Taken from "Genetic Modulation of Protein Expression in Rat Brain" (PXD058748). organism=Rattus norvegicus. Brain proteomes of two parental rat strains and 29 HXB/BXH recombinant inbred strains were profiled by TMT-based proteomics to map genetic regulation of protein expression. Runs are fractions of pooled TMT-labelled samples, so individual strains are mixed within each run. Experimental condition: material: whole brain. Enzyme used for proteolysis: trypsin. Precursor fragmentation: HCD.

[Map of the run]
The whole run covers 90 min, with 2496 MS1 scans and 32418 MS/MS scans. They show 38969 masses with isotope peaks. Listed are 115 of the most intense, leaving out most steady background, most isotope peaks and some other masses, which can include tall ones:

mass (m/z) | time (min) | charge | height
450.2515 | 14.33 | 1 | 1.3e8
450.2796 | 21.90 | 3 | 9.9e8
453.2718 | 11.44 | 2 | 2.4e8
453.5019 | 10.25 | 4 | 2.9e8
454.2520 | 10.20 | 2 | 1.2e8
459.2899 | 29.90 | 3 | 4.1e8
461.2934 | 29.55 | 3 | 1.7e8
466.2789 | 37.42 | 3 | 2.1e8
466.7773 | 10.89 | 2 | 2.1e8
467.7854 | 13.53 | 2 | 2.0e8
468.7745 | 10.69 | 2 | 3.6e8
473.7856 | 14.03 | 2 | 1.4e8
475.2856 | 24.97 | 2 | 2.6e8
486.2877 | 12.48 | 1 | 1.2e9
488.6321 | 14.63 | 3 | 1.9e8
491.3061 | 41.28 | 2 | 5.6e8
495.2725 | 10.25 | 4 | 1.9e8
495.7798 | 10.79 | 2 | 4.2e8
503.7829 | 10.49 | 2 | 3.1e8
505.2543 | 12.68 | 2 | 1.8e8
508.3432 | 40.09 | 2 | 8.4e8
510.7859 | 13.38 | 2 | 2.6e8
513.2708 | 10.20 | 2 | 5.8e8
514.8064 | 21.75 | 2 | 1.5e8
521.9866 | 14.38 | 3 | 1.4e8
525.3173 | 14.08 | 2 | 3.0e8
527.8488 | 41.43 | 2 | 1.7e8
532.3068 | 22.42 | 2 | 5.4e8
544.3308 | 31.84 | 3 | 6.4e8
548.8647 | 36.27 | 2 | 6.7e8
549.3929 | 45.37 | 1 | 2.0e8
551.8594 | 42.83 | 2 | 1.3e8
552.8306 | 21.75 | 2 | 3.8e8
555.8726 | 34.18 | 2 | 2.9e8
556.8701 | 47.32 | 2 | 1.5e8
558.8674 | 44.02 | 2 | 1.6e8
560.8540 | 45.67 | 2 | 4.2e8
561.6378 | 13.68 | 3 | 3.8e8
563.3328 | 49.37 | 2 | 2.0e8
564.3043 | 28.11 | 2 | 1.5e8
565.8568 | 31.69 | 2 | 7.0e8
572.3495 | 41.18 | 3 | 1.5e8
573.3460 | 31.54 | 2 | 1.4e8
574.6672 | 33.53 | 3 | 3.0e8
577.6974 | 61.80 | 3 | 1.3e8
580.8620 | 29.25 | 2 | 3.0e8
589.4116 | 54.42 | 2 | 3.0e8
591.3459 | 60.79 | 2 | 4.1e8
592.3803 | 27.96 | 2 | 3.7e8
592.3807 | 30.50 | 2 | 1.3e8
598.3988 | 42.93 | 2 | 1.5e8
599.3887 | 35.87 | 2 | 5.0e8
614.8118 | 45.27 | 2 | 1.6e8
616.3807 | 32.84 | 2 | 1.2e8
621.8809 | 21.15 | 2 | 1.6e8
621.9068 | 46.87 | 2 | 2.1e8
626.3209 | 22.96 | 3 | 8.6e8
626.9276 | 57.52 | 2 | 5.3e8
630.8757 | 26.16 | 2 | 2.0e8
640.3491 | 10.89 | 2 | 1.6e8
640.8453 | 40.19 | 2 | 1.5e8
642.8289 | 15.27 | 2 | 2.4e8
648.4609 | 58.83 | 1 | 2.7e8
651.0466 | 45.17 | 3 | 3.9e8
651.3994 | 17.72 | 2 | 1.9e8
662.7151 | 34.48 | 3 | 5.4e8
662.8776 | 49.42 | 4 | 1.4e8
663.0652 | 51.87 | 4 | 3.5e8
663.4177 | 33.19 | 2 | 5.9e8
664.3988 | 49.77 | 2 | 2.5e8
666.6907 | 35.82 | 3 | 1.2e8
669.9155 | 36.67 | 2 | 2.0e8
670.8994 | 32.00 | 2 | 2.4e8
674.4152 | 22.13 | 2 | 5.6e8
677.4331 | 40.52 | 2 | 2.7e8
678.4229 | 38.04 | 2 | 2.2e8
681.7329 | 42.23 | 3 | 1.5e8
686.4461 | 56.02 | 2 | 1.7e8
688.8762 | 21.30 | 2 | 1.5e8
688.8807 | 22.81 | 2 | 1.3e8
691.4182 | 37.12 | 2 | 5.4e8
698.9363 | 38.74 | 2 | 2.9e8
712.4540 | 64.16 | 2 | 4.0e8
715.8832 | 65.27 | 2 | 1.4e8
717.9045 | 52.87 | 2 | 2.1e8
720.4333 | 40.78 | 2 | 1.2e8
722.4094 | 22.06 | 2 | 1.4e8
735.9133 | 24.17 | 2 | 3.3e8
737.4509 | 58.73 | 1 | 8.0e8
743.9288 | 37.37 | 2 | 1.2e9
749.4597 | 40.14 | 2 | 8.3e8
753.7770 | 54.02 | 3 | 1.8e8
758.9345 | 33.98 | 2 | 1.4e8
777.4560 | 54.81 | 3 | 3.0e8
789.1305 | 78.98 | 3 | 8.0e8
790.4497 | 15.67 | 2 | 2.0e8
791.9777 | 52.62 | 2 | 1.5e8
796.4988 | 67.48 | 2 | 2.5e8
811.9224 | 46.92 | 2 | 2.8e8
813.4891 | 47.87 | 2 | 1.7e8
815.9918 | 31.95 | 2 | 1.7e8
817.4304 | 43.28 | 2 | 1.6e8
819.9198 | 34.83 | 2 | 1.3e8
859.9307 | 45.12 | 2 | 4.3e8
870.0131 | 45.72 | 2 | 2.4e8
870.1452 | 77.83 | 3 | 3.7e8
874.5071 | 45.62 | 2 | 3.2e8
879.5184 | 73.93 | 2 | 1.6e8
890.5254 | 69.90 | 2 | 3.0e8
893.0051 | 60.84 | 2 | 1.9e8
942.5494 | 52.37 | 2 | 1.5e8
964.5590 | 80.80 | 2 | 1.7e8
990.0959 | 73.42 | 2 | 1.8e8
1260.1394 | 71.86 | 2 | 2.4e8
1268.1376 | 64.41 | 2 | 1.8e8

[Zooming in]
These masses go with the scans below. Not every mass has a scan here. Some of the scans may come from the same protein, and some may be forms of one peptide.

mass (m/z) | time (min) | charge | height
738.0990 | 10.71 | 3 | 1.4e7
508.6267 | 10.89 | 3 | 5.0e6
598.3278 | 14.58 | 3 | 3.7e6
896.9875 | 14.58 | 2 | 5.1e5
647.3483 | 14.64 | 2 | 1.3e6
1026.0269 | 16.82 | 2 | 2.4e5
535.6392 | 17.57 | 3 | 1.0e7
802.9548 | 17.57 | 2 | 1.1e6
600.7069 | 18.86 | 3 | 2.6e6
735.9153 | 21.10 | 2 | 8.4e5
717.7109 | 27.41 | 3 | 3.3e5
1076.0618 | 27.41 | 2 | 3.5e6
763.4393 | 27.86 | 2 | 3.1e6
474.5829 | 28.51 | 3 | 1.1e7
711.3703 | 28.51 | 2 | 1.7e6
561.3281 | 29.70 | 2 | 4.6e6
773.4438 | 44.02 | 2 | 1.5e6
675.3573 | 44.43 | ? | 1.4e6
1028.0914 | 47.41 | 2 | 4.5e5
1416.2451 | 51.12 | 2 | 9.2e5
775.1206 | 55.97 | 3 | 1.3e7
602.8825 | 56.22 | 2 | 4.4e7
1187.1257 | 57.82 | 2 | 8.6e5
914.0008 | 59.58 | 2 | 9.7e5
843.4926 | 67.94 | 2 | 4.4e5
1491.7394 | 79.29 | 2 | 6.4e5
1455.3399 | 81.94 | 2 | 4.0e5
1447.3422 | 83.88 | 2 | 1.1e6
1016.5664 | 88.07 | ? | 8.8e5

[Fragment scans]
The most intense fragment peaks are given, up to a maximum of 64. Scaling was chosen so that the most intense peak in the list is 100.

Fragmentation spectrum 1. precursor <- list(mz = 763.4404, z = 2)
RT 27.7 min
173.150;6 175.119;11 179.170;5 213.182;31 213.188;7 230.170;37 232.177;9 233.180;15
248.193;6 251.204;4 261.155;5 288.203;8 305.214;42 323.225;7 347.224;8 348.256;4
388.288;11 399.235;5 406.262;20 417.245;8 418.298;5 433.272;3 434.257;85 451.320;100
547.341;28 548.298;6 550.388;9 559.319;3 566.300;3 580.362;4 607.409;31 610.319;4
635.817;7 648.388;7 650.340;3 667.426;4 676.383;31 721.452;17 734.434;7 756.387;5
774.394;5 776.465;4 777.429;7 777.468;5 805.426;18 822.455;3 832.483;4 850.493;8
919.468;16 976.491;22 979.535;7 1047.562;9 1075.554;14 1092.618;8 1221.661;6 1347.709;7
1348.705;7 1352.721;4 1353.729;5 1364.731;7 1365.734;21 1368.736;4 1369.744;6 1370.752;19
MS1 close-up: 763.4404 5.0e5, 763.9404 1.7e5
Shortlist: {"[TMTpro]-ELEENGVK[TMTpro]": "99%"}
Assigned peaks:
  305.214 tag ion
  406.262 a1+
  434.257 b1+
  451.320 y1+
  547.341 b2+
  550.388 y2+
  607.409 y3+
  648.388 a3+
  676.383 b3+
  721.452 y4+
  777.429 a4+
  805.426 b4+
  832.483 y5-H2O+
  850.493 y5+
  919.468 b5+
  976.491 b6+
  979.535 y6+
  1047.562 a7+
  1075.554 b7+
  1092.618 y7+

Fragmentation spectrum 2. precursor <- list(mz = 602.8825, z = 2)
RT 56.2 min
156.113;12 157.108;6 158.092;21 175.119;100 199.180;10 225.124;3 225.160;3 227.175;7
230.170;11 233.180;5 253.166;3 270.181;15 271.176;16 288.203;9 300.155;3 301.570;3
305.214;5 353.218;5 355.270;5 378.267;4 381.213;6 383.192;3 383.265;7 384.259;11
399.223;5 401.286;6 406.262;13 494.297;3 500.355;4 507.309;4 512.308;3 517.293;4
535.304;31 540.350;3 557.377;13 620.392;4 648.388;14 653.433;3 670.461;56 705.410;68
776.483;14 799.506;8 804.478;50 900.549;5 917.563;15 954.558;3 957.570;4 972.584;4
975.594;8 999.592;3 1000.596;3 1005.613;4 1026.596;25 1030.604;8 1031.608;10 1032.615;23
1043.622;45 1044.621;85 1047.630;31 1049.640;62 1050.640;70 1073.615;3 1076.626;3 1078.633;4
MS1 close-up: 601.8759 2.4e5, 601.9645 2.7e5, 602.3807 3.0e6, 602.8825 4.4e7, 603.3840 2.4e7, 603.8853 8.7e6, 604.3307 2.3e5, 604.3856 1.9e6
Shortlist: {"[TMTpro]-TEIGVLLR": "99%"}
Assigned peaks:
  157.108 y1-H2O+
  158.092 y1-NH3+
  175.119 y1+
  199.180 int(LL-CO)
  227.175 int(LL)
  270.181 int(IGV)
  271.176 y2-NH3+
  288.203 y2+
  300.155 int(EIG)
  305.214 tag ion
  378.267 a1+
  383.265 int(IGVL)
  384.259 y3-NH3+
  399.223 int(EIGV)
  401.286 y3+
  406.262 b1+
  500.355 y4+
  507.309 a2+
  517.293 b2-H2O+
  535.304 b2+
  540.350 y5-NH3+
  557.377 y5+
  620.392 a3+
  648.388 b3+
  653.433 y6-NH3+
  670.461 y6+
  705.410 b4+
  776.483 a5+
  799.506 y7+
  804.478 b5+
  917.563 b6+

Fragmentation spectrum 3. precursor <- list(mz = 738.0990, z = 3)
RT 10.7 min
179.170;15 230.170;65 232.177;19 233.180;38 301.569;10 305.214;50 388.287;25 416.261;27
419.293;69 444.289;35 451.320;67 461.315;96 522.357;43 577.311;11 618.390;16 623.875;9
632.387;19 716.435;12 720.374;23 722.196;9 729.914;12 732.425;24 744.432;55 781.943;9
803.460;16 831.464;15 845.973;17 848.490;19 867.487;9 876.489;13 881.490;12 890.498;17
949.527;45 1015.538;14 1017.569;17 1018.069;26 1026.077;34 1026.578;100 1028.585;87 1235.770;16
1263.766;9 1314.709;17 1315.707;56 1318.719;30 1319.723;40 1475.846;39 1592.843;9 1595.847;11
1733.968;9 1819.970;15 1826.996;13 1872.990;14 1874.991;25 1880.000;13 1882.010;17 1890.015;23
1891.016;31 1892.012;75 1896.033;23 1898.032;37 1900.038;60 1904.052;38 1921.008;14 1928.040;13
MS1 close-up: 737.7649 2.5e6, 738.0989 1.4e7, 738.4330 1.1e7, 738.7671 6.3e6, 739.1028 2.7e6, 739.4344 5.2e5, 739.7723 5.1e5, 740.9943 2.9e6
Shortlist: {"[TMTpro]-RPGESK[TMTpro]PDSQAK[TMTpro]": "99%"}
Assigned peaks:
  305.214 tag ion
  451.320 y1+
  461.315 b1+
  522.357 y2+
  623.875 b6-NH3++
  632.387 b6++
  716.435 a4+
  729.914 b8-NH3++
  732.425 precursor-NH3+++
  744.432 b4+
  781.943 b9++
  803.460 int(PGESK[TMTpro])
  831.464 b5+
  845.973 b10++
  867.487 y11-H2O++
  876.489 y11++
  881.490 b11++
  949.527 y6+
  1235.770 a6+
  1263.766 b6+
  1475.846 b8+
  1733.968 y11-H2O+

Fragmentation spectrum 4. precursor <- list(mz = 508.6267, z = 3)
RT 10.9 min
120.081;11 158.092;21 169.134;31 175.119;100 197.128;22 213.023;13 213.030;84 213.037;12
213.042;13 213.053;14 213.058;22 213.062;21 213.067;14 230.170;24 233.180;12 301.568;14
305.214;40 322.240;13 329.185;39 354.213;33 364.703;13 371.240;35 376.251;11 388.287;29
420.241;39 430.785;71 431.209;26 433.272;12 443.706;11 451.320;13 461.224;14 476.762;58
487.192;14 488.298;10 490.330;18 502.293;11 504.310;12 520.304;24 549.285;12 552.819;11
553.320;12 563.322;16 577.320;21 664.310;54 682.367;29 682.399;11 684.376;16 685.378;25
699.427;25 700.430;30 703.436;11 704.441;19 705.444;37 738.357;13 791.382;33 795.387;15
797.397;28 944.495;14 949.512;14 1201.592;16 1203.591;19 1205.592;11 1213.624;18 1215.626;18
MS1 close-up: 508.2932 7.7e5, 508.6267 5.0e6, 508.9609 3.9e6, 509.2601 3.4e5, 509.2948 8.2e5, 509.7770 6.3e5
Shortlist: {"[TMTpro]-DEDGK[TMTpro]PVR": "95%"}
Assigned peaks:
  158.092 y1-NH3+
  175.119 y1+
  305.214 tag ion
  354.213 y3-NH3+
  371.240 y3+
  420.241 b1+
  430.785 y5++
  488.298 y6++
  549.285 b2+
  552.819 y7++
  553.320 y7++ 13C
  577.320 b5++
  664.310 b3+

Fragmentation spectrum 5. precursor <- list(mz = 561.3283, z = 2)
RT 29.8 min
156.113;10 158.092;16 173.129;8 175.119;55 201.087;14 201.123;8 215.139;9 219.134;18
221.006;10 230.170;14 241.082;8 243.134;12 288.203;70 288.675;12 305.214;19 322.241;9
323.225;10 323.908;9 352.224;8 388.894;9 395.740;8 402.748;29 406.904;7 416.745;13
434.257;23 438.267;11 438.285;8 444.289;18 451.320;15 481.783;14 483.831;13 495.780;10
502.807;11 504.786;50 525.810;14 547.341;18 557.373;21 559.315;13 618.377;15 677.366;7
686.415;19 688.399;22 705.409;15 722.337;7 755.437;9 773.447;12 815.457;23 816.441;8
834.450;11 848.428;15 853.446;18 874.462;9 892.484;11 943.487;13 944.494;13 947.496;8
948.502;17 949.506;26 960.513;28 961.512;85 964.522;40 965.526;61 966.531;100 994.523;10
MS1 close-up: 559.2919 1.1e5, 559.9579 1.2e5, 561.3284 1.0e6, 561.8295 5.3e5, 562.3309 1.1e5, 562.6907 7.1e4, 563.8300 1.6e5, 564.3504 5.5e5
Shortlist: {"[TMTpro]-ELASELR": "80%"}
Assigned peaks:
  158.092 y1-NH3+
  175.119 y1+
  288.203 y2+
  305.214 tag ion
  434.257 b1+
  547.341 b2+
  618.377 b3+
  688.399 y6+
  705.409 b4+
  816.441 b5-H2O+
  834.450 b5+

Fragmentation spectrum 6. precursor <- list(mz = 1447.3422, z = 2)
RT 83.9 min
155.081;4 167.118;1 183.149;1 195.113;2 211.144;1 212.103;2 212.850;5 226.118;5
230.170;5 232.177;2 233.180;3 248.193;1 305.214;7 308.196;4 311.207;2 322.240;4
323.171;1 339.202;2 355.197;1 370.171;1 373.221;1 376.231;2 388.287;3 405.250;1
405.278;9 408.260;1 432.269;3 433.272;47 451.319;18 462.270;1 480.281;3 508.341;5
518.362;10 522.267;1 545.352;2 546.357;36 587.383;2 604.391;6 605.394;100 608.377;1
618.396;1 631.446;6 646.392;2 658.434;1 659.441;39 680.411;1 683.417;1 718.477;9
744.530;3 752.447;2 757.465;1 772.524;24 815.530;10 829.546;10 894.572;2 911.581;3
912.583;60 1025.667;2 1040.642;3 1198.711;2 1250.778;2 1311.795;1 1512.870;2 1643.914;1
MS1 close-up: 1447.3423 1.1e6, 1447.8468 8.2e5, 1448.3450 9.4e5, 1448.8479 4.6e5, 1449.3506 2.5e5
Shortlist: {"[TMTpro]-QILLGPNTGLSGGMPGALPPLPGK[TMTpro]": "99%"}
Assigned peaks:
  155.081 int(GP)
  167.118 int(PP-CO)
  183.149 int(LP-CO)
  195.113 int(PP)
  211.144 int(LP)
  212.103 int(PN)
  226.118 int(PGA)
  305.214 tag ion
  308.196 int(LPP)
  339.202 int(PGAL)
  370.171 int(GPNT)
  405.250 int(PPLP)
  405.278 a1+
  433.272 b1+
  451.319 y1+
  462.270 int(PPLPG)
  508.341 y2+
  518.362 a2+
  546.357 b2+
  587.383 y3-H2O+
  605.394 y3+
  631.446 a3+
  659.441 b3+
  718.477 y4+
  744.530 a4+
  772.524 b4+
  815.530 y5+
  829.546 b5+
  912.583 y6+
  1025.667 y7+
  1040.642 b7+
  1198.711 b9+
  1250.778 y10+
  1311.795 b10+
  1512.870 b13+
  1643.914 b14+

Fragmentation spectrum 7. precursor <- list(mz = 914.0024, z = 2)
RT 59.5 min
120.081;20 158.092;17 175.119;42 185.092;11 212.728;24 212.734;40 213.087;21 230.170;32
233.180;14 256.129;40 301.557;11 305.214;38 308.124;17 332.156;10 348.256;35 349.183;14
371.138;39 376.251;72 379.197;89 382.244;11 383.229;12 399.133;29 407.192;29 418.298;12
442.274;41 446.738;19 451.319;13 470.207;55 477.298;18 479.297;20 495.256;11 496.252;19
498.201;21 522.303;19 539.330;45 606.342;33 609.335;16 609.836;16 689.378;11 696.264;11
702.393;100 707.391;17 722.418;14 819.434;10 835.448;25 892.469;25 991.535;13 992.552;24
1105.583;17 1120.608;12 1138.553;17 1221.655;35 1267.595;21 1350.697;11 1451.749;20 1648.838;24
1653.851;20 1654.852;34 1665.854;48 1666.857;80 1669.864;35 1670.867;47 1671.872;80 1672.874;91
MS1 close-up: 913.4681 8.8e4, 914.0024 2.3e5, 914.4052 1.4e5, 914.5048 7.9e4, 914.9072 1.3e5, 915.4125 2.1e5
Shortlist: {"[TMTpro]-ATETQGVNLLFSSR": "99%"}
Assigned peaks:
  120.081 imm F
  158.092 y1-NH3+
  175.119 y1+
  305.214 tag ion
  332.156 y3-NH3+
  348.256 a1+
  349.183 y3+
  376.251 b1+
  477.298 b2+
  496.252 y4+
  606.342 b3+
  609.335 y5+
  689.378 b4-H2O+
  707.391 b4+
  722.418 y6+
  819.434 y7-NH3+
  835.448 b5+
  892.469 b6+
  991.535 b7+
  992.552 y9+
  1105.583 b8+
  1120.608 y10+
  1221.655 y11+
  1350.697 y12+
  1451.749 y13+

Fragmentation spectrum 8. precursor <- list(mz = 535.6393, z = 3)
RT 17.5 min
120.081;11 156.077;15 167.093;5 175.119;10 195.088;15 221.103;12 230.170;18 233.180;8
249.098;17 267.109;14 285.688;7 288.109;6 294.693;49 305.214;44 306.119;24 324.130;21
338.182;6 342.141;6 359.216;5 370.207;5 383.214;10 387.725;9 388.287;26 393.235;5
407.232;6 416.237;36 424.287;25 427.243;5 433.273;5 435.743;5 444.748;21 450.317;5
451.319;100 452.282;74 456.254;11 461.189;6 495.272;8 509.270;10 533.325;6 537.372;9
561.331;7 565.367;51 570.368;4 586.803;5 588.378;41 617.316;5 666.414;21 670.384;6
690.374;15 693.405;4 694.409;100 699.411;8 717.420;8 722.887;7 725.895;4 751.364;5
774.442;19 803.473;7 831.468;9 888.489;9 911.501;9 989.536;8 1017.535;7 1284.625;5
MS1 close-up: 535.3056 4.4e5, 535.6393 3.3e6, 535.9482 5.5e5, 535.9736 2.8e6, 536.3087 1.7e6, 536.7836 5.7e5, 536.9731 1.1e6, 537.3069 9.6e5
Shortlist: {"[TMTpro]-FLEHGEHK[TMTpro]": "99%"}
Assigned peaks:
  120.081 imm F
  167.093 int(HG-CO)
  195.088 int(HG)
  249.098 int(EH-H2O)
  267.109 int(EH)
  294.693 y2++
  305.214 tag ion
  306.119 int(EHG-H2O)
  324.130 int(EHG)
  359.216 y3++
  387.725 y4++
  407.232 b4-H2O++
  416.237 b4++
  424.287 a1+
  435.743 b5-H2O++
  444.748 b5++
  451.319 y1+
  452.282 b1+
  456.254 y5++
  461.189 int(HGEH)
  509.270 b6++
  537.372 a2+
  565.367 b2+
  570.368 y2-H2O+
  588.378 y2+
  666.414 a3+
  694.409 b3+
  699.411 y3-H2O+
  717.420 y3+
  774.442 y4+
  803.473 a4+
  831.468 b4+
  888.489 b5+
  911.501 y5+
  989.536 a6+
  1017.535 b6+

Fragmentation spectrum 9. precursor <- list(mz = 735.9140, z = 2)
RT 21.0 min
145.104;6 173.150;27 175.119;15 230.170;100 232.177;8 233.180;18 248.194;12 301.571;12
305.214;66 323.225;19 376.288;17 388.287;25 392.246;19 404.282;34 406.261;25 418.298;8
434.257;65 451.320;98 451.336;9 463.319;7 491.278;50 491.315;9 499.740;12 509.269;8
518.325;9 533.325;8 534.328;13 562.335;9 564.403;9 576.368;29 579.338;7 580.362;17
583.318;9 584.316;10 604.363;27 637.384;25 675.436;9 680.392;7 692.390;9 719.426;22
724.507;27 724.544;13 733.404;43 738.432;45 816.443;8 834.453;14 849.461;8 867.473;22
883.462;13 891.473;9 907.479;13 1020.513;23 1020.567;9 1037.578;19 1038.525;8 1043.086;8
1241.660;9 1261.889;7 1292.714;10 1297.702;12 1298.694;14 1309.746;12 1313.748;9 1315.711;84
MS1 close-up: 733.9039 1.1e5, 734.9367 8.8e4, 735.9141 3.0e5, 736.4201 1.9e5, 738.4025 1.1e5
Shortlist: {"[TMTpro]-EGIETGEK[TMTpro]": "90%"}
Assigned peaks:
  305.214 tag ion
  406.261 a1+
  434.257 b1+
  451.320 y1+
  491.278 b2+
  576.368 a3+
  580.362 y2+
  604.363 b3+
  637.384 y3+
  733.404 b4+
  738.432 y4+
  816.443 b5-H2O+
  834.453 b5+
  849.461 y5-H2O+
  867.473 y5+
  891.473 b6+
  1020.513 b7+
  1037.578 y7+

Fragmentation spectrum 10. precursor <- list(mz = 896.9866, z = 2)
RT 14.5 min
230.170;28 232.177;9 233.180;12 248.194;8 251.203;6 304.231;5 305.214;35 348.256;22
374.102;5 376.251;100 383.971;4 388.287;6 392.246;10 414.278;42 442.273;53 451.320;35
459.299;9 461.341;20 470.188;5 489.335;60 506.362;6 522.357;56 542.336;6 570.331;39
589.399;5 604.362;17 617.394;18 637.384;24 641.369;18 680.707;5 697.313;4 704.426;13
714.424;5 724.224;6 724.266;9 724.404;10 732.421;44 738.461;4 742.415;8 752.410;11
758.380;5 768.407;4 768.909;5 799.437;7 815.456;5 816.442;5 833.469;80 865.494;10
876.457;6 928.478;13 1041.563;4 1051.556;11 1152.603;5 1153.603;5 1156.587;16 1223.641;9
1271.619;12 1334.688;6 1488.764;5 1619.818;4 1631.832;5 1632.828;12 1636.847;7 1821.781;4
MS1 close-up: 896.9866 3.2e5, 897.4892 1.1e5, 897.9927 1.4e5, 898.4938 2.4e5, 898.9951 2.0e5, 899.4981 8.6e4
Shortlist: {"[TMTpro]-HQATGELDDAK[TMTpro]": "99%"}
Assigned peaks:
  305.214 tag ion
  414.278 a1+
  442.273 b1+
  451.320 y1+
  522.357 y2+
  542.336 a2+
  570.331 b2+
  637.384 y3+
  641.369 b3+
  714.424 a4+
  724.404 b4-H2O+
  742.415 b4+
  752.410 y4+
  799.437 b5+
  865.494 y5+
  928.478 b6+
  1041.563 b7+
  1051.556 y7+
  1152.603 y8+
  1153.603 y8+ 13C
  1156.587 b8+
  1223.641 y9+
  1271.619 b9+

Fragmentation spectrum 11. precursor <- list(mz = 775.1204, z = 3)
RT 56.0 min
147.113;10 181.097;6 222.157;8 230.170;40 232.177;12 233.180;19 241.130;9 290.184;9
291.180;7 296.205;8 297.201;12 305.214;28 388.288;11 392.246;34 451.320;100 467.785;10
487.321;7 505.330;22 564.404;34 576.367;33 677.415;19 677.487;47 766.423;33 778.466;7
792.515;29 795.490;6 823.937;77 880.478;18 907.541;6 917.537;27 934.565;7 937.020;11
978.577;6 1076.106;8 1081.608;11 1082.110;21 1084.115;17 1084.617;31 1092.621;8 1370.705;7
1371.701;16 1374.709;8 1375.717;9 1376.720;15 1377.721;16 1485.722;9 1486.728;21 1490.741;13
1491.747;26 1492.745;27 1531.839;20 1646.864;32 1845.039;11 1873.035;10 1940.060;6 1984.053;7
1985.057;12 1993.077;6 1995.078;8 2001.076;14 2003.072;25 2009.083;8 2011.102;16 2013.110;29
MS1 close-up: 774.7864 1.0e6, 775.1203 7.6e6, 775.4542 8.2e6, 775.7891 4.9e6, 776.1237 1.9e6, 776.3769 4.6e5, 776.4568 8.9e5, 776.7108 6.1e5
Shortlist: {"[TMTpro]-SLATTRPTVNADDLLK[TMTpro]": "99%"}
Assigned peaks:
  305.214 tag ion
  392.246 b1+
  451.320 y1+
  467.785 b6++
  487.321 b2-H2O+
  505.330 b2+
  564.404 y2+
  576.367 b3+
  677.415 b4+
  677.487 y3+
  766.423 b12++
  778.466 b5+
  792.515 y4+
  823.937 b13++
  880.478 b14++
  907.541 y5+
  917.537 b6-NH3+
  934.565 b6+
  937.020 b15++
  978.577 y6+
  1092.621 y7+
  1531.839 b12+
  1646.864 b13+
  1845.039 a15+
  1873.035 b15+

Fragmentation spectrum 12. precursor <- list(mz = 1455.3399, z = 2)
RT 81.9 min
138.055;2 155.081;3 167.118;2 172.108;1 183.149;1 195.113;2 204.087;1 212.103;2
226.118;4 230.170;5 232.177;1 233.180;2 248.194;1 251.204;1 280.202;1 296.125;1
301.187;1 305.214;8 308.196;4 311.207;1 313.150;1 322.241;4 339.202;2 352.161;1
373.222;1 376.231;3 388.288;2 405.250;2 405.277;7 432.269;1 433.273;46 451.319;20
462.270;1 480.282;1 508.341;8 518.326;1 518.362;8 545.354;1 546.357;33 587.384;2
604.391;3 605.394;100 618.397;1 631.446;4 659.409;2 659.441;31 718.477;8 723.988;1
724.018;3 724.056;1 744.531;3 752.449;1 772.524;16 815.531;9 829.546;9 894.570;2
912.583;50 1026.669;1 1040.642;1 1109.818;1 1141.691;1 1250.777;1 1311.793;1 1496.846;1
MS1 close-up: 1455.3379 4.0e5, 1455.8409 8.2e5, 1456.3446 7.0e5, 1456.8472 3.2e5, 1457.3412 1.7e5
Compared with scan 6, the neutral mass is about 16.00 Da heavier. The peaks in common include that scan's b10+, y1+, y2+, y3+, y4+, y5+, y6+ and y10+.
Shortlist: {"[TMTpro]-QILLGPNTGLSGGM[Oxidation]PGALPPLPGK[TMTpro]": "99%"}
Assigned peaks:
  155.081 int(GP)
  167.118 int(PP-CO)
  195.113 int(PP)
  212.103 int(PN)
  226.118 int(PGA)
  305.214 tag ion
  308.196 int(LPP)
  313.150 int(PNT)
  339.202 int(PGAL)
  405.250 int(PPLP)
  405.277 a1+
  433.273 b1+
  451.319 y1+
  462.270 int(PPLPG)
  508.341 y2+
  518.362 a2+
  546.357 b2+
  587.384 y3-H2O+
  605.394 y3+
  631.446 a3+
  659.441 b3+
  718.477 y4+
  744.531 a4+
  772.524 b4+
  815.531 y5+
  829.546 b5+
  912.583 y6+
  1040.642 b7+
  1141.691 b8+
  1250.777 y10+
  1311.793 b10+

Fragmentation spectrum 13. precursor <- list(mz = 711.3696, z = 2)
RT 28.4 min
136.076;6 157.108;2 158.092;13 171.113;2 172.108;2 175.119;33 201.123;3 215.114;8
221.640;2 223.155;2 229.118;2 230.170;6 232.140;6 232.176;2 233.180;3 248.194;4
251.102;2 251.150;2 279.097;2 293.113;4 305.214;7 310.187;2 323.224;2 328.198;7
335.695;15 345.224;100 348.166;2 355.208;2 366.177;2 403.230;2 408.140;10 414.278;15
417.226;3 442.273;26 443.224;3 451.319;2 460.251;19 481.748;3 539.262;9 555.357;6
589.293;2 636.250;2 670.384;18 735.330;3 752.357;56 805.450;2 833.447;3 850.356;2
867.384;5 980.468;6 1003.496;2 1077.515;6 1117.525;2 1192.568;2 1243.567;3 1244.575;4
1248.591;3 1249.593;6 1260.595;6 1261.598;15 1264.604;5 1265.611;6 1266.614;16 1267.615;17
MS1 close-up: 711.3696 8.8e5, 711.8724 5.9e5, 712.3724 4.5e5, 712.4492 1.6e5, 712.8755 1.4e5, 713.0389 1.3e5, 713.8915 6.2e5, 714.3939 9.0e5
Shortlist: {"[TMTpro]-HLDYEDLGR": "99%"}
Assigned peaks:
  136.076 imm Y
  157.108 y1-H2O+
  158.092 y1-NH3+
  171.113 int(LG)
  175.119 y1+
  201.123 int(LD-CO)
  215.114 y2-NH3+
  229.118 int(LD)
  232.140 y2+
  251.102 int(DY-CO)
  279.097 int(DY)
  293.113 int(YE)
  305.214 tag ion
  328.198 y3-NH3+
  345.224 y3+
  408.140 int(DYE)
  414.278 a1+
  417.226 b4++
  442.273 b1+
  443.224 y4-NH3+
  460.251 y4+
  481.748 b5++
  539.262 b6++
  555.357 b2+
  589.293 y5+
  670.384 b3+
  735.330 y6-NH3+
  752.357 y6+
  805.450 a4+
  833.447 b4+
  850.356 y7-NH3+
  867.384 y7+
  980.468 y8+
  1077.515 b6+

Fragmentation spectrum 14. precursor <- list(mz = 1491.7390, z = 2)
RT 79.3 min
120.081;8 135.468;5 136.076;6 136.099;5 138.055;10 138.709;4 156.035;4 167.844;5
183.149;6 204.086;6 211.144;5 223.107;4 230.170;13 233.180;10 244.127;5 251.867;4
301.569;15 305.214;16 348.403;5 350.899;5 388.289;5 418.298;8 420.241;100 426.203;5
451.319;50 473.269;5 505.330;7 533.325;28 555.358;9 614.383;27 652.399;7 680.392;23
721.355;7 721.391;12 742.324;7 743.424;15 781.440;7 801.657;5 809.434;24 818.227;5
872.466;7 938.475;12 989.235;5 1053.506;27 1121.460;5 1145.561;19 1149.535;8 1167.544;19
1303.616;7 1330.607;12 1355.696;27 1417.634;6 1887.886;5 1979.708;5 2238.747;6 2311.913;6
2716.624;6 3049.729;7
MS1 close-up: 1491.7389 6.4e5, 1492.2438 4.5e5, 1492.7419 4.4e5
Shortlist: {"[TMTpro]-DIFEEDNYSPIPIGSEEEYK[TMTpro]": "99%"}
Assigned peaks:
  120.081 imm F
  136.076 imm Y
  183.149 int(PI-CO)
  211.144 int(PI)
  305.214 tag ion
  420.241 b1+
  451.319 y1+
  505.330 a2+
  533.325 b2+
  614.383 y2+
  652.399 a3+
  680.392 b3+
  743.424 y3+
  781.440 a4+
  809.434 b4+
  872.466 y4+
  938.475 b5+
  1053.506 b6+
  1145.561 y7+
  1149.535 b7-H2O+
  1167.544 b7+
  1330.607 b8+
  1355.696 y9+
  1417.634 b9+

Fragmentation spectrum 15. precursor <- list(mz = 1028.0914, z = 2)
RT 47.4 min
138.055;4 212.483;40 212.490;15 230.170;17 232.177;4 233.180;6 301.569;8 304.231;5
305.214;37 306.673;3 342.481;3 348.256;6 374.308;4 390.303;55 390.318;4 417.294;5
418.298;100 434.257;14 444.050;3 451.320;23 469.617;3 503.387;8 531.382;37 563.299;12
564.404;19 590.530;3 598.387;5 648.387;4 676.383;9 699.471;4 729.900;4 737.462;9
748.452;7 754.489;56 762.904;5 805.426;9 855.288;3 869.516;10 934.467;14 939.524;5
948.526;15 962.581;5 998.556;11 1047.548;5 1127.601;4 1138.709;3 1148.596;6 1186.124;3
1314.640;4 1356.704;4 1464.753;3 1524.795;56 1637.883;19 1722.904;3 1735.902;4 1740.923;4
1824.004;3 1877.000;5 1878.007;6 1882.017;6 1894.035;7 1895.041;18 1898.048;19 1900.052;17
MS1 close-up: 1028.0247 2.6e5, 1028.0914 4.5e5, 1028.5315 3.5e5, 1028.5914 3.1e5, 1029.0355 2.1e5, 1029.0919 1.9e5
Shortlist: {"[TMTpro]-IIPATQEEDRFK[TMTpro]": "99%"}
Assigned peaks:
  305.214 tag ion
  390.303 a1+
  418.298 b1+
  451.320 y1+
  503.387 a2+
  531.382 b2+
  598.387 y2+
  699.471 b4+
  737.462 y3-NH3+
  754.489 y3+
  762.904 y10++
  869.516 y4+
  998.556 y5+
  1127.601 y6+
  1356.704 y8+
  1524.795 y10+
  1637.883 y11+

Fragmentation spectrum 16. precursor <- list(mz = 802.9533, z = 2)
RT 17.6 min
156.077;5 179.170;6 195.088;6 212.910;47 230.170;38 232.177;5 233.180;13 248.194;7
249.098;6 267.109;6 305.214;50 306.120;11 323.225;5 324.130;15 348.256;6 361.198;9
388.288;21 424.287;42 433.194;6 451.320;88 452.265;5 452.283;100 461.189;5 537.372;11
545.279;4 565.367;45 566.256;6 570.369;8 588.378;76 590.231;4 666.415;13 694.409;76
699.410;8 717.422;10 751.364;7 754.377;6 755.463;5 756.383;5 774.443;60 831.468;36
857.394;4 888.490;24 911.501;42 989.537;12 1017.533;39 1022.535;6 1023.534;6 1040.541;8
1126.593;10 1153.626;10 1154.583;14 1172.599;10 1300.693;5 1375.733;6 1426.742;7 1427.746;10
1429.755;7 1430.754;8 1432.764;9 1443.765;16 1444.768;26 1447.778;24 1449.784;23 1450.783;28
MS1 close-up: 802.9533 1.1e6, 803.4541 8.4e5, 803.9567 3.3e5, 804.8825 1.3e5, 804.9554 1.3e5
The same neutral mass as scan 8, in a different charge state and at about the same time. The peaks in common include scan 8's b4+, b5+, b6+, y1+, y2+, y3+, y4+ and y5+.
Shortlist: {"[TMTpro]-FLEHGEHK[TMTpro]": "99%"}
Assigned peaks:
  195.088 int(HG)
  249.098 int(EH-H2O)
  267.109 int(EH)
  305.214 tag ion
  306.120 int(EHG-H2O)
  324.130 int(EHG)
  424.287 a1+
  451.320 y1+
  452.283 b1+
  461.189 int(HGEH)
  537.372 a2+
  565.367 b2+
  570.369 y2-H2O+
  588.378 y2+
  666.415 a3+
  694.409 b3+
  699.410 y3-H2O+
  717.422 y3+
  774.443 y4+
  831.468 b4+
  888.490 b5+
  911.501 y5+
  989.537 a6+
  1017.533 b6+
  1022.535 y6-H2O+
  1023.534 y6-H2O+ 13C
  1040.541 y6+
  1126.593 a7+
  1153.626 y7+
  1154.583 b7+

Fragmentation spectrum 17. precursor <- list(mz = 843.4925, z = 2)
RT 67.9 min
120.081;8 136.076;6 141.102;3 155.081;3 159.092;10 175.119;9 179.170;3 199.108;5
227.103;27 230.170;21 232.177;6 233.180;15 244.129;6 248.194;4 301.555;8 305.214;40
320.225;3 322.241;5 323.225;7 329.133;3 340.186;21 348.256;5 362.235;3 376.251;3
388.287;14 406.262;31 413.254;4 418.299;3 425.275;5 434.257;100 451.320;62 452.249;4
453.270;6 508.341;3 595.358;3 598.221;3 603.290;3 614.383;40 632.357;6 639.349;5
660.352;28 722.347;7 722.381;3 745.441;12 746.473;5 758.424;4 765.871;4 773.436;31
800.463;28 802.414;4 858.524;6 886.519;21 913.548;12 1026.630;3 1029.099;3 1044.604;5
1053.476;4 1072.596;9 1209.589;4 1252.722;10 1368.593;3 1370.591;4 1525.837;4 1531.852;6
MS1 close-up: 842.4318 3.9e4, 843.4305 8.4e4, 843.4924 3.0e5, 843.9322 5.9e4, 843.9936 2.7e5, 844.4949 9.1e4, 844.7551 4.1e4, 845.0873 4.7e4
Shortlist: {"[TMTpro]-EPEILWYK[TMTpro]": "99%"}
Assigned peaks:
  136.076 imm Y
  159.092 imm W
  199.108 int(PE-CO)
  227.103 int(PE)
  305.214 tag ion
  340.186 int(PEI)
  406.262 a1+
  413.254 int(ILW)
  434.257 b1+
  451.320 y1+
  453.270 int(PEIL)
  614.383 y2+
  632.357 a3+
  639.349 int(PEILW)
  660.352 b3+
  745.441 a4+
  773.436 b4+
  800.463 y3+
  802.414 int(PEILWY)
  858.524 a5+
  886.519 b5+
  913.548 y4+
  1026.630 y5+
  1044.604 a6+
  1072.596 b6+
  1252.722 y7+

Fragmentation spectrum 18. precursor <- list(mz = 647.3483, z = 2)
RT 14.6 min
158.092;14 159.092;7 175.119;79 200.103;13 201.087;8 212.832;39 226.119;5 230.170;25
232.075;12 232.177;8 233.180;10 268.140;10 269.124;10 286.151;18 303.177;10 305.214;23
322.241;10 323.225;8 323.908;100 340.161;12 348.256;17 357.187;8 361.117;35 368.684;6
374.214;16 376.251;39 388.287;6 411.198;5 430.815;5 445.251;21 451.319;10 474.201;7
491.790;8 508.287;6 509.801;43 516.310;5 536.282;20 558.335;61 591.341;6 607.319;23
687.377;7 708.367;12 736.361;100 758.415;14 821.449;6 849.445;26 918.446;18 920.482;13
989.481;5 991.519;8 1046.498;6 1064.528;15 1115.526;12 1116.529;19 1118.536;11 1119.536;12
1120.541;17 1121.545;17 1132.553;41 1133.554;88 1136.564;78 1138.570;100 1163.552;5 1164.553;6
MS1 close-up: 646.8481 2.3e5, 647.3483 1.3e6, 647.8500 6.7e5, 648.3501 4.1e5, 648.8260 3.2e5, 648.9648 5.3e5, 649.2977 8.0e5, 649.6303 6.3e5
Shortlist: {"[TMTpro]-AC[Carbamidomethyl]AEIAAQR": "99%"}
Assigned peaks:
  158.092 y1-NH3+
  175.119 y1+
  286.151 y2-NH3+
  303.177 y2+
  305.214 tag ion
  348.256 a1+
  357.187 y3-NH3+
  361.117 int(C[Carbamidomethyl]AE)
  374.214 y3+
  376.251 b1+
  445.251 y4+
  474.201 int(C[Carbamidomethyl]AEI)
  508.287 a2+
  536.282 b2+
  558.335 y5+
  607.319 b3+
  687.377 y6+
  708.367 a4+
  736.361 b4+
  758.415 y7+
  821.449 a5+
  849.445 b5+
  918.446 y8+
  920.482 b6+
  991.519 b7+

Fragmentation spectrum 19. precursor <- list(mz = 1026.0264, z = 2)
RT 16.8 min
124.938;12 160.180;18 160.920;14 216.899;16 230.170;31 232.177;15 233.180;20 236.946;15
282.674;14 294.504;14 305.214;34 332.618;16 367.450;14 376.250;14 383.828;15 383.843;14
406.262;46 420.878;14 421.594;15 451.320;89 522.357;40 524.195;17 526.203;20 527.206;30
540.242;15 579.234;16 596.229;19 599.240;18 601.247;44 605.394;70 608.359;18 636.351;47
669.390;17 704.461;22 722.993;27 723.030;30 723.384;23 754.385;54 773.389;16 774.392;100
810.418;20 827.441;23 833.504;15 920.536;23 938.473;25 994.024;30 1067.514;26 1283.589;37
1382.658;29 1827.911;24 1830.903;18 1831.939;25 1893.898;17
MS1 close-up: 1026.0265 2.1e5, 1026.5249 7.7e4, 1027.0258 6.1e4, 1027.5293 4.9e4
Shortlist: {"[TMTpro]-TTESSQESEVM[Oxidation]AK[TMTpro]": "99%"}
Assigned peaks:
  305.214 tag ion
  406.262 b1+
  451.320 y1+
  522.357 y2+
  605.394 y3-CH4SO+
  608.359 a3+
  636.351 b3+
  669.390 y3+
  704.461 y4-CH4SO+
  723.384 b4+
  810.418 b5+
  833.504 y5-CH4SO+
  920.536 y6-CH4SO+
  938.473 b6+
  994.024 precursor-CH4SO++
  1067.514 b7+
  1283.589 b9+
  1382.658 b10+

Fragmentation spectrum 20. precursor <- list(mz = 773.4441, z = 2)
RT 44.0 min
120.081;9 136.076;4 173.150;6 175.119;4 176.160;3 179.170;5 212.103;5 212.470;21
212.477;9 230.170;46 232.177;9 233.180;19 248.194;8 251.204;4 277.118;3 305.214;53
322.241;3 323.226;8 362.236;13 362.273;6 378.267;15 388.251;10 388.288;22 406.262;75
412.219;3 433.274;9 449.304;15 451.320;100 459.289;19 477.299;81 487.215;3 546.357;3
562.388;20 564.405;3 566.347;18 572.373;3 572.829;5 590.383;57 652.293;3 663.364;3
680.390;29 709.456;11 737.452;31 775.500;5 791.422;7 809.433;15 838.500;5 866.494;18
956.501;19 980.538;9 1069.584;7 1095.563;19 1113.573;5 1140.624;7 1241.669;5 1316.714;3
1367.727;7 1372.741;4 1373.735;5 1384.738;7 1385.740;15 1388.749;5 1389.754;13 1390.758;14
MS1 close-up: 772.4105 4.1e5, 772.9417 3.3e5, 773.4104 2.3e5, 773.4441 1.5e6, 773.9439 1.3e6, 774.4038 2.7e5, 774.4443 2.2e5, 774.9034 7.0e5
Shortlist: {"[TMTpro]-TALFENDK[TMTpro]": "99%"}
Assigned peaks:
  120.081 imm F
  277.118 int(FE)
  305.214 tag ion
  378.267 a1+
  406.262 b1+
  449.304 a2+
  451.320 y1+
  459.289 b2-H2O+
  477.299 b2+
  562.388 a3+
  566.347 y2+
  572.373 b3-H2O+
  590.383 b3+
  663.364 y3-NH3+
  680.390 y3+
  709.456 a4+
  737.452 b4+
  791.422 y4-H2O+
  809.433 y4+
  838.500 a5+
  866.494 b5+
  956.501 y5+
  980.538 b6+
  1069.584 y6+
  1095.563 b7+
  1140.624 y7+

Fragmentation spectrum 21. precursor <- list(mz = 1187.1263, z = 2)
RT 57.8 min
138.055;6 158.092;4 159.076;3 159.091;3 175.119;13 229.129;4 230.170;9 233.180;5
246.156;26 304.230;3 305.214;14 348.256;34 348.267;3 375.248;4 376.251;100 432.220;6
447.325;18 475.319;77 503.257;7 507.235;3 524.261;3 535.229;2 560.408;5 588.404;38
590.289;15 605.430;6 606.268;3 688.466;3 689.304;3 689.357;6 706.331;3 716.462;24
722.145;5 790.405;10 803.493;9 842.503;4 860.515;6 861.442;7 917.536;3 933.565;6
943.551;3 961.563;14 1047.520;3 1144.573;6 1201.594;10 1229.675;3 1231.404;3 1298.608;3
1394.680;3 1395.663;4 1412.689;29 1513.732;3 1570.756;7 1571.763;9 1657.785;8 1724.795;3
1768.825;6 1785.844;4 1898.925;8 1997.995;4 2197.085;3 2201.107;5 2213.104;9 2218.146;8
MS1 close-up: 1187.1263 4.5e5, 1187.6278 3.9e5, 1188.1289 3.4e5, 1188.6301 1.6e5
Shortlist: {"[TMTpro]-AVLQSGTPNGPWATVSAGEAR": "99%"}
Assigned peaks:
  158.092 y1-NH3+
  159.076 int(GT)
  159.091 imm W
  175.119 y1+
  229.129 y2-NH3+
  246.156 y2+
  305.214 tag ion
  348.256 a1+
  376.251 b1+
  432.220 y4+
  447.325 a2+
  475.319 b2+
  503.257 y5+
  524.261 y10++
  560.408 a3+
  588.404 b3+
  590.289 y6+
  688.466 a4+
  689.357 y7+
  716.462 b4+
  790.405 y8+
  803.493 b5+
  842.503 b6-H2O+
  860.515 b6+
  861.442 y9+
  933.565 a7+
  943.551 b7-H2O+
  961.563 b7+
  1047.520 y10+
  1144.573 y11+
  1201.594 y12+
  1229.675 b10+
  1298.608 y13-NH3+
  1394.680 y14-H2O+
  1395.663 y14-NH3+
  1412.689 y14+
  1513.732 y15+
  1570.756 y16+
  1571.763 y16+ 13C
  1657.785 y17+
  1768.825 y18-NH3+
  1785.844 y18+
  1898.925 y19+
  1997.995 y20+

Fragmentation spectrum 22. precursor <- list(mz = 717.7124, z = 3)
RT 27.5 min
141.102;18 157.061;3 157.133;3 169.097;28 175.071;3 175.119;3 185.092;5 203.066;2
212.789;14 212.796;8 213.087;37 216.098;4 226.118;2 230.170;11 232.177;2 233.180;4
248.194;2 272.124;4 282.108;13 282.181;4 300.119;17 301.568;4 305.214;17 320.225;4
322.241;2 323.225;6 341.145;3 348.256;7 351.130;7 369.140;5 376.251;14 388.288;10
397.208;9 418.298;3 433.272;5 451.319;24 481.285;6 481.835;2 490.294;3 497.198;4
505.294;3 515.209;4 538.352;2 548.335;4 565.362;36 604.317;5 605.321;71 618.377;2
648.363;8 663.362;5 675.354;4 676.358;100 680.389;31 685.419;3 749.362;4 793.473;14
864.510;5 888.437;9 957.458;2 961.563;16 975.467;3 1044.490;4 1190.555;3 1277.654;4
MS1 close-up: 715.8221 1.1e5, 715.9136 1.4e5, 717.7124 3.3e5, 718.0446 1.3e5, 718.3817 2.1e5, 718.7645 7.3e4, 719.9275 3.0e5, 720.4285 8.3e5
Shortlist: {"[TMTpro]-AGGDAPDSSQPALDNK[TMTpro]": "99%"}
Assigned peaks:
  141.102 int(AP-CO)
  157.061 int(SS-H2O)
  169.097 int(AP)
  175.071 int(SS)
  185.092 int(PD-CO)
  203.066 int(DS)
  213.087 int(PD)
  216.098 int(SQ)
  226.118 int(QP)
  282.108 int(PDS-H2O)
  282.181 int(PAL)
  300.119 int(PDS)
  305.214 tag ion
  341.145 int(GDAP)
  348.256 a1+
  376.251 b1+
  397.208 int(PALD)
  433.272 b2+
  451.319 y1+
  481.285 y6++
  490.294 b3+
  515.209 int(PDSSQ)
  548.335 y2-NH3+
  565.362 y2+
  605.321 b4+
  648.363 a5+
  663.362 y3-NH3+
  676.358 b5+
  680.389 y3+
  793.473 y4+
  864.510 y5+
  888.437 b7+
  957.458 b8-H2O+
  961.563 y6+
  975.467 b8+
  1044.490 b9-H2O+
  1190.555 b10+

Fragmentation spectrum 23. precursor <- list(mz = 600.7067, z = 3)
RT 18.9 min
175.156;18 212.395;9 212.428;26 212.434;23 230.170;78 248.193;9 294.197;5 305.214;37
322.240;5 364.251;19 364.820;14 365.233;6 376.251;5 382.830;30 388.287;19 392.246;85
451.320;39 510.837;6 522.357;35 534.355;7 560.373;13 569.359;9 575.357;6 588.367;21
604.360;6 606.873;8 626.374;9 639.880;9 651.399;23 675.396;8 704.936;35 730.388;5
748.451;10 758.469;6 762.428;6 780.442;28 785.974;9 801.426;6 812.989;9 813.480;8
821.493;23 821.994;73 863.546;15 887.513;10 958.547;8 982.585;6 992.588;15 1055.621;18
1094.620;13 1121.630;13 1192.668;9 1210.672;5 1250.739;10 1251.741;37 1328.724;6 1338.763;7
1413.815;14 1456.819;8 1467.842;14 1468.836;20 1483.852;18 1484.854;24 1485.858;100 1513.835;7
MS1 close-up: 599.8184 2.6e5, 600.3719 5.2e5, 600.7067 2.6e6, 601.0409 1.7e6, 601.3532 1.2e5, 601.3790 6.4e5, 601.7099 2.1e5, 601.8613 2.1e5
Shortlist: {"[TMTpro]-SPVK[TMTpro]EEAK[TMTpro]": "99%"}
Assigned peaks:
  305.214 tag ion
  364.251 a1+
  392.246 b1+
  451.320 y1+
  510.837 b4++
  522.357 y2+
  560.373 a3+
  575.357 b5++
  588.367 b3+
  606.873 y5++
  639.880 b6++
  651.399 y3+
  675.396 b7++
  704.936 y7++
  758.469 int(PVK[TMTpro]E)
  762.428 y4-H2O+
  780.442 y4+
  887.513 int(PVK[TMTpro]EE)
  958.547 int(PVK[TMTpro]EEA)

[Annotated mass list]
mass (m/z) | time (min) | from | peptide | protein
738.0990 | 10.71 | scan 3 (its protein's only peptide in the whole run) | [TMTpro]-RPGESK[TMTpro]PDSQAK[TMTpro] | Tceal5 (rests on one peptide)
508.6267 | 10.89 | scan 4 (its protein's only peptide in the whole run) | [TMTpro]-DEDGK[TMTpro]PVR | Inf2 (rests on one peptide)
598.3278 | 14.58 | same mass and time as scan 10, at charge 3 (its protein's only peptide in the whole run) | [TMTpro]-HQATGELDDAK[TMTpro] | Vwa8 (rests on one peptide)
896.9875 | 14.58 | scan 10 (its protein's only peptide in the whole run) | [TMTpro]-HQATGELDDAK[TMTpro] | Vwa8 (rests on one peptide)
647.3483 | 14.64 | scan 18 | [TMTpro]-AC[Carbamidomethyl]AEIAAQR | Ubr4
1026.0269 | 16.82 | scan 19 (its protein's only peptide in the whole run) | [TMTpro]-TTESSQESEVM[Oxidation]AK[TMTpro] | Dgkd (rests on one peptide)
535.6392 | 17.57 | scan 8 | [TMTpro]-FLEHGEHK[TMTpro] | Mpp3
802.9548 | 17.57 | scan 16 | [TMTpro]-FLEHGEHK[TMTpro] | Mpp3
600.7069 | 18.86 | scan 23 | [TMTpro]-SPVK[TMTpro]EEAK[TMTpro] | Nefh
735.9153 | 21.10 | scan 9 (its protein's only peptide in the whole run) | [TMTpro]-EGIETGEK[TMTpro] | Prx (rests on one peptide)
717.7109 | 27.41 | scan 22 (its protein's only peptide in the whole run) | [TMTpro]-AGGDAPDSSQPALDNK[TMTpro] | Clasp2 (rests on one peptide)
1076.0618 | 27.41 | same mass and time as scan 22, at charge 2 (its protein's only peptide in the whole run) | [TMTpro]-AGGDAPDSSQPALDNK[TMTpro] | Clasp2 (rests on one peptide)
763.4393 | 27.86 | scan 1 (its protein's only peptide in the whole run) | [TMTpro]-ELEENGVK[TMTpro] | Htatsf1 (rests on one peptide)
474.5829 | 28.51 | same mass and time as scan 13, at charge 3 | [TMTpro]-HLDYEDLGR | Cyp46a1
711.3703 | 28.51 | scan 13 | [TMTpro]-HLDYEDLGR | Cyp46a1
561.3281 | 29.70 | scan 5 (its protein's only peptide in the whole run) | [TMTpro]-ELASELR (uncertain) | Zhx3, if the peptide is right (rests on one peptide)
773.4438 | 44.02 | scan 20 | [TMTpro]-TALFENDK[TMTpro] | Luzp1
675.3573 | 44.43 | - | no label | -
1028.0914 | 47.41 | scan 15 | [TMTpro]-IIPATQEEDRFK[TMTpro] | Mpp3
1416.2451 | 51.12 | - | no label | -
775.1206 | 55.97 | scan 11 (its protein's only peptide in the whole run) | [TMTpro]-SLATTRPTVNADDLLK[TMTpro] | Vps4a (rests on one peptide)
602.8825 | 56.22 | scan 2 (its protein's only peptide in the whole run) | [TMTpro]-TEIGVLLR | Camk4 (rests on one peptide)
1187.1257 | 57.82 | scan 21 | [TMTpro]-AVLQSGTPNGPWATVSAGEAR | Ache
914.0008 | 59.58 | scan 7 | [TMTpro]-ATETQGVNLLFSSR | C4
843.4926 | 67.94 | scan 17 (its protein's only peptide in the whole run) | [TMTpro]-EPEILWYK[TMTpro] | Il1rapl1 (rests on one peptide)
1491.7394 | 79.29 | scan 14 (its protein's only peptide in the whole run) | [TMTpro]-DIFEEDNYSPIPIGSEEEYK[TMTpro] | Exoc6 (rests on one peptide)
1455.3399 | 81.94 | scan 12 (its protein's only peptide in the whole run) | [TMTpro]-QILLGPNTGLSGGM[Oxidation]PGALPPLPGK[TMTpro] | Tomm22 (rests on one peptide)
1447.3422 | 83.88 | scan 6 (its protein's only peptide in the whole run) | [TMTpro]-QILLGPNTGLSGGMPGALPPLPGK[TMTpro] | Tomm22 (rests on one peptide)
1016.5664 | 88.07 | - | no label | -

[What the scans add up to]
- Scans 8, 15 and 16: 2 peptides of MAGUK p55 subfamily member 3 (Mpp3, O88954). These scans cover residues 214-225 and 451-458 of its 585 residues.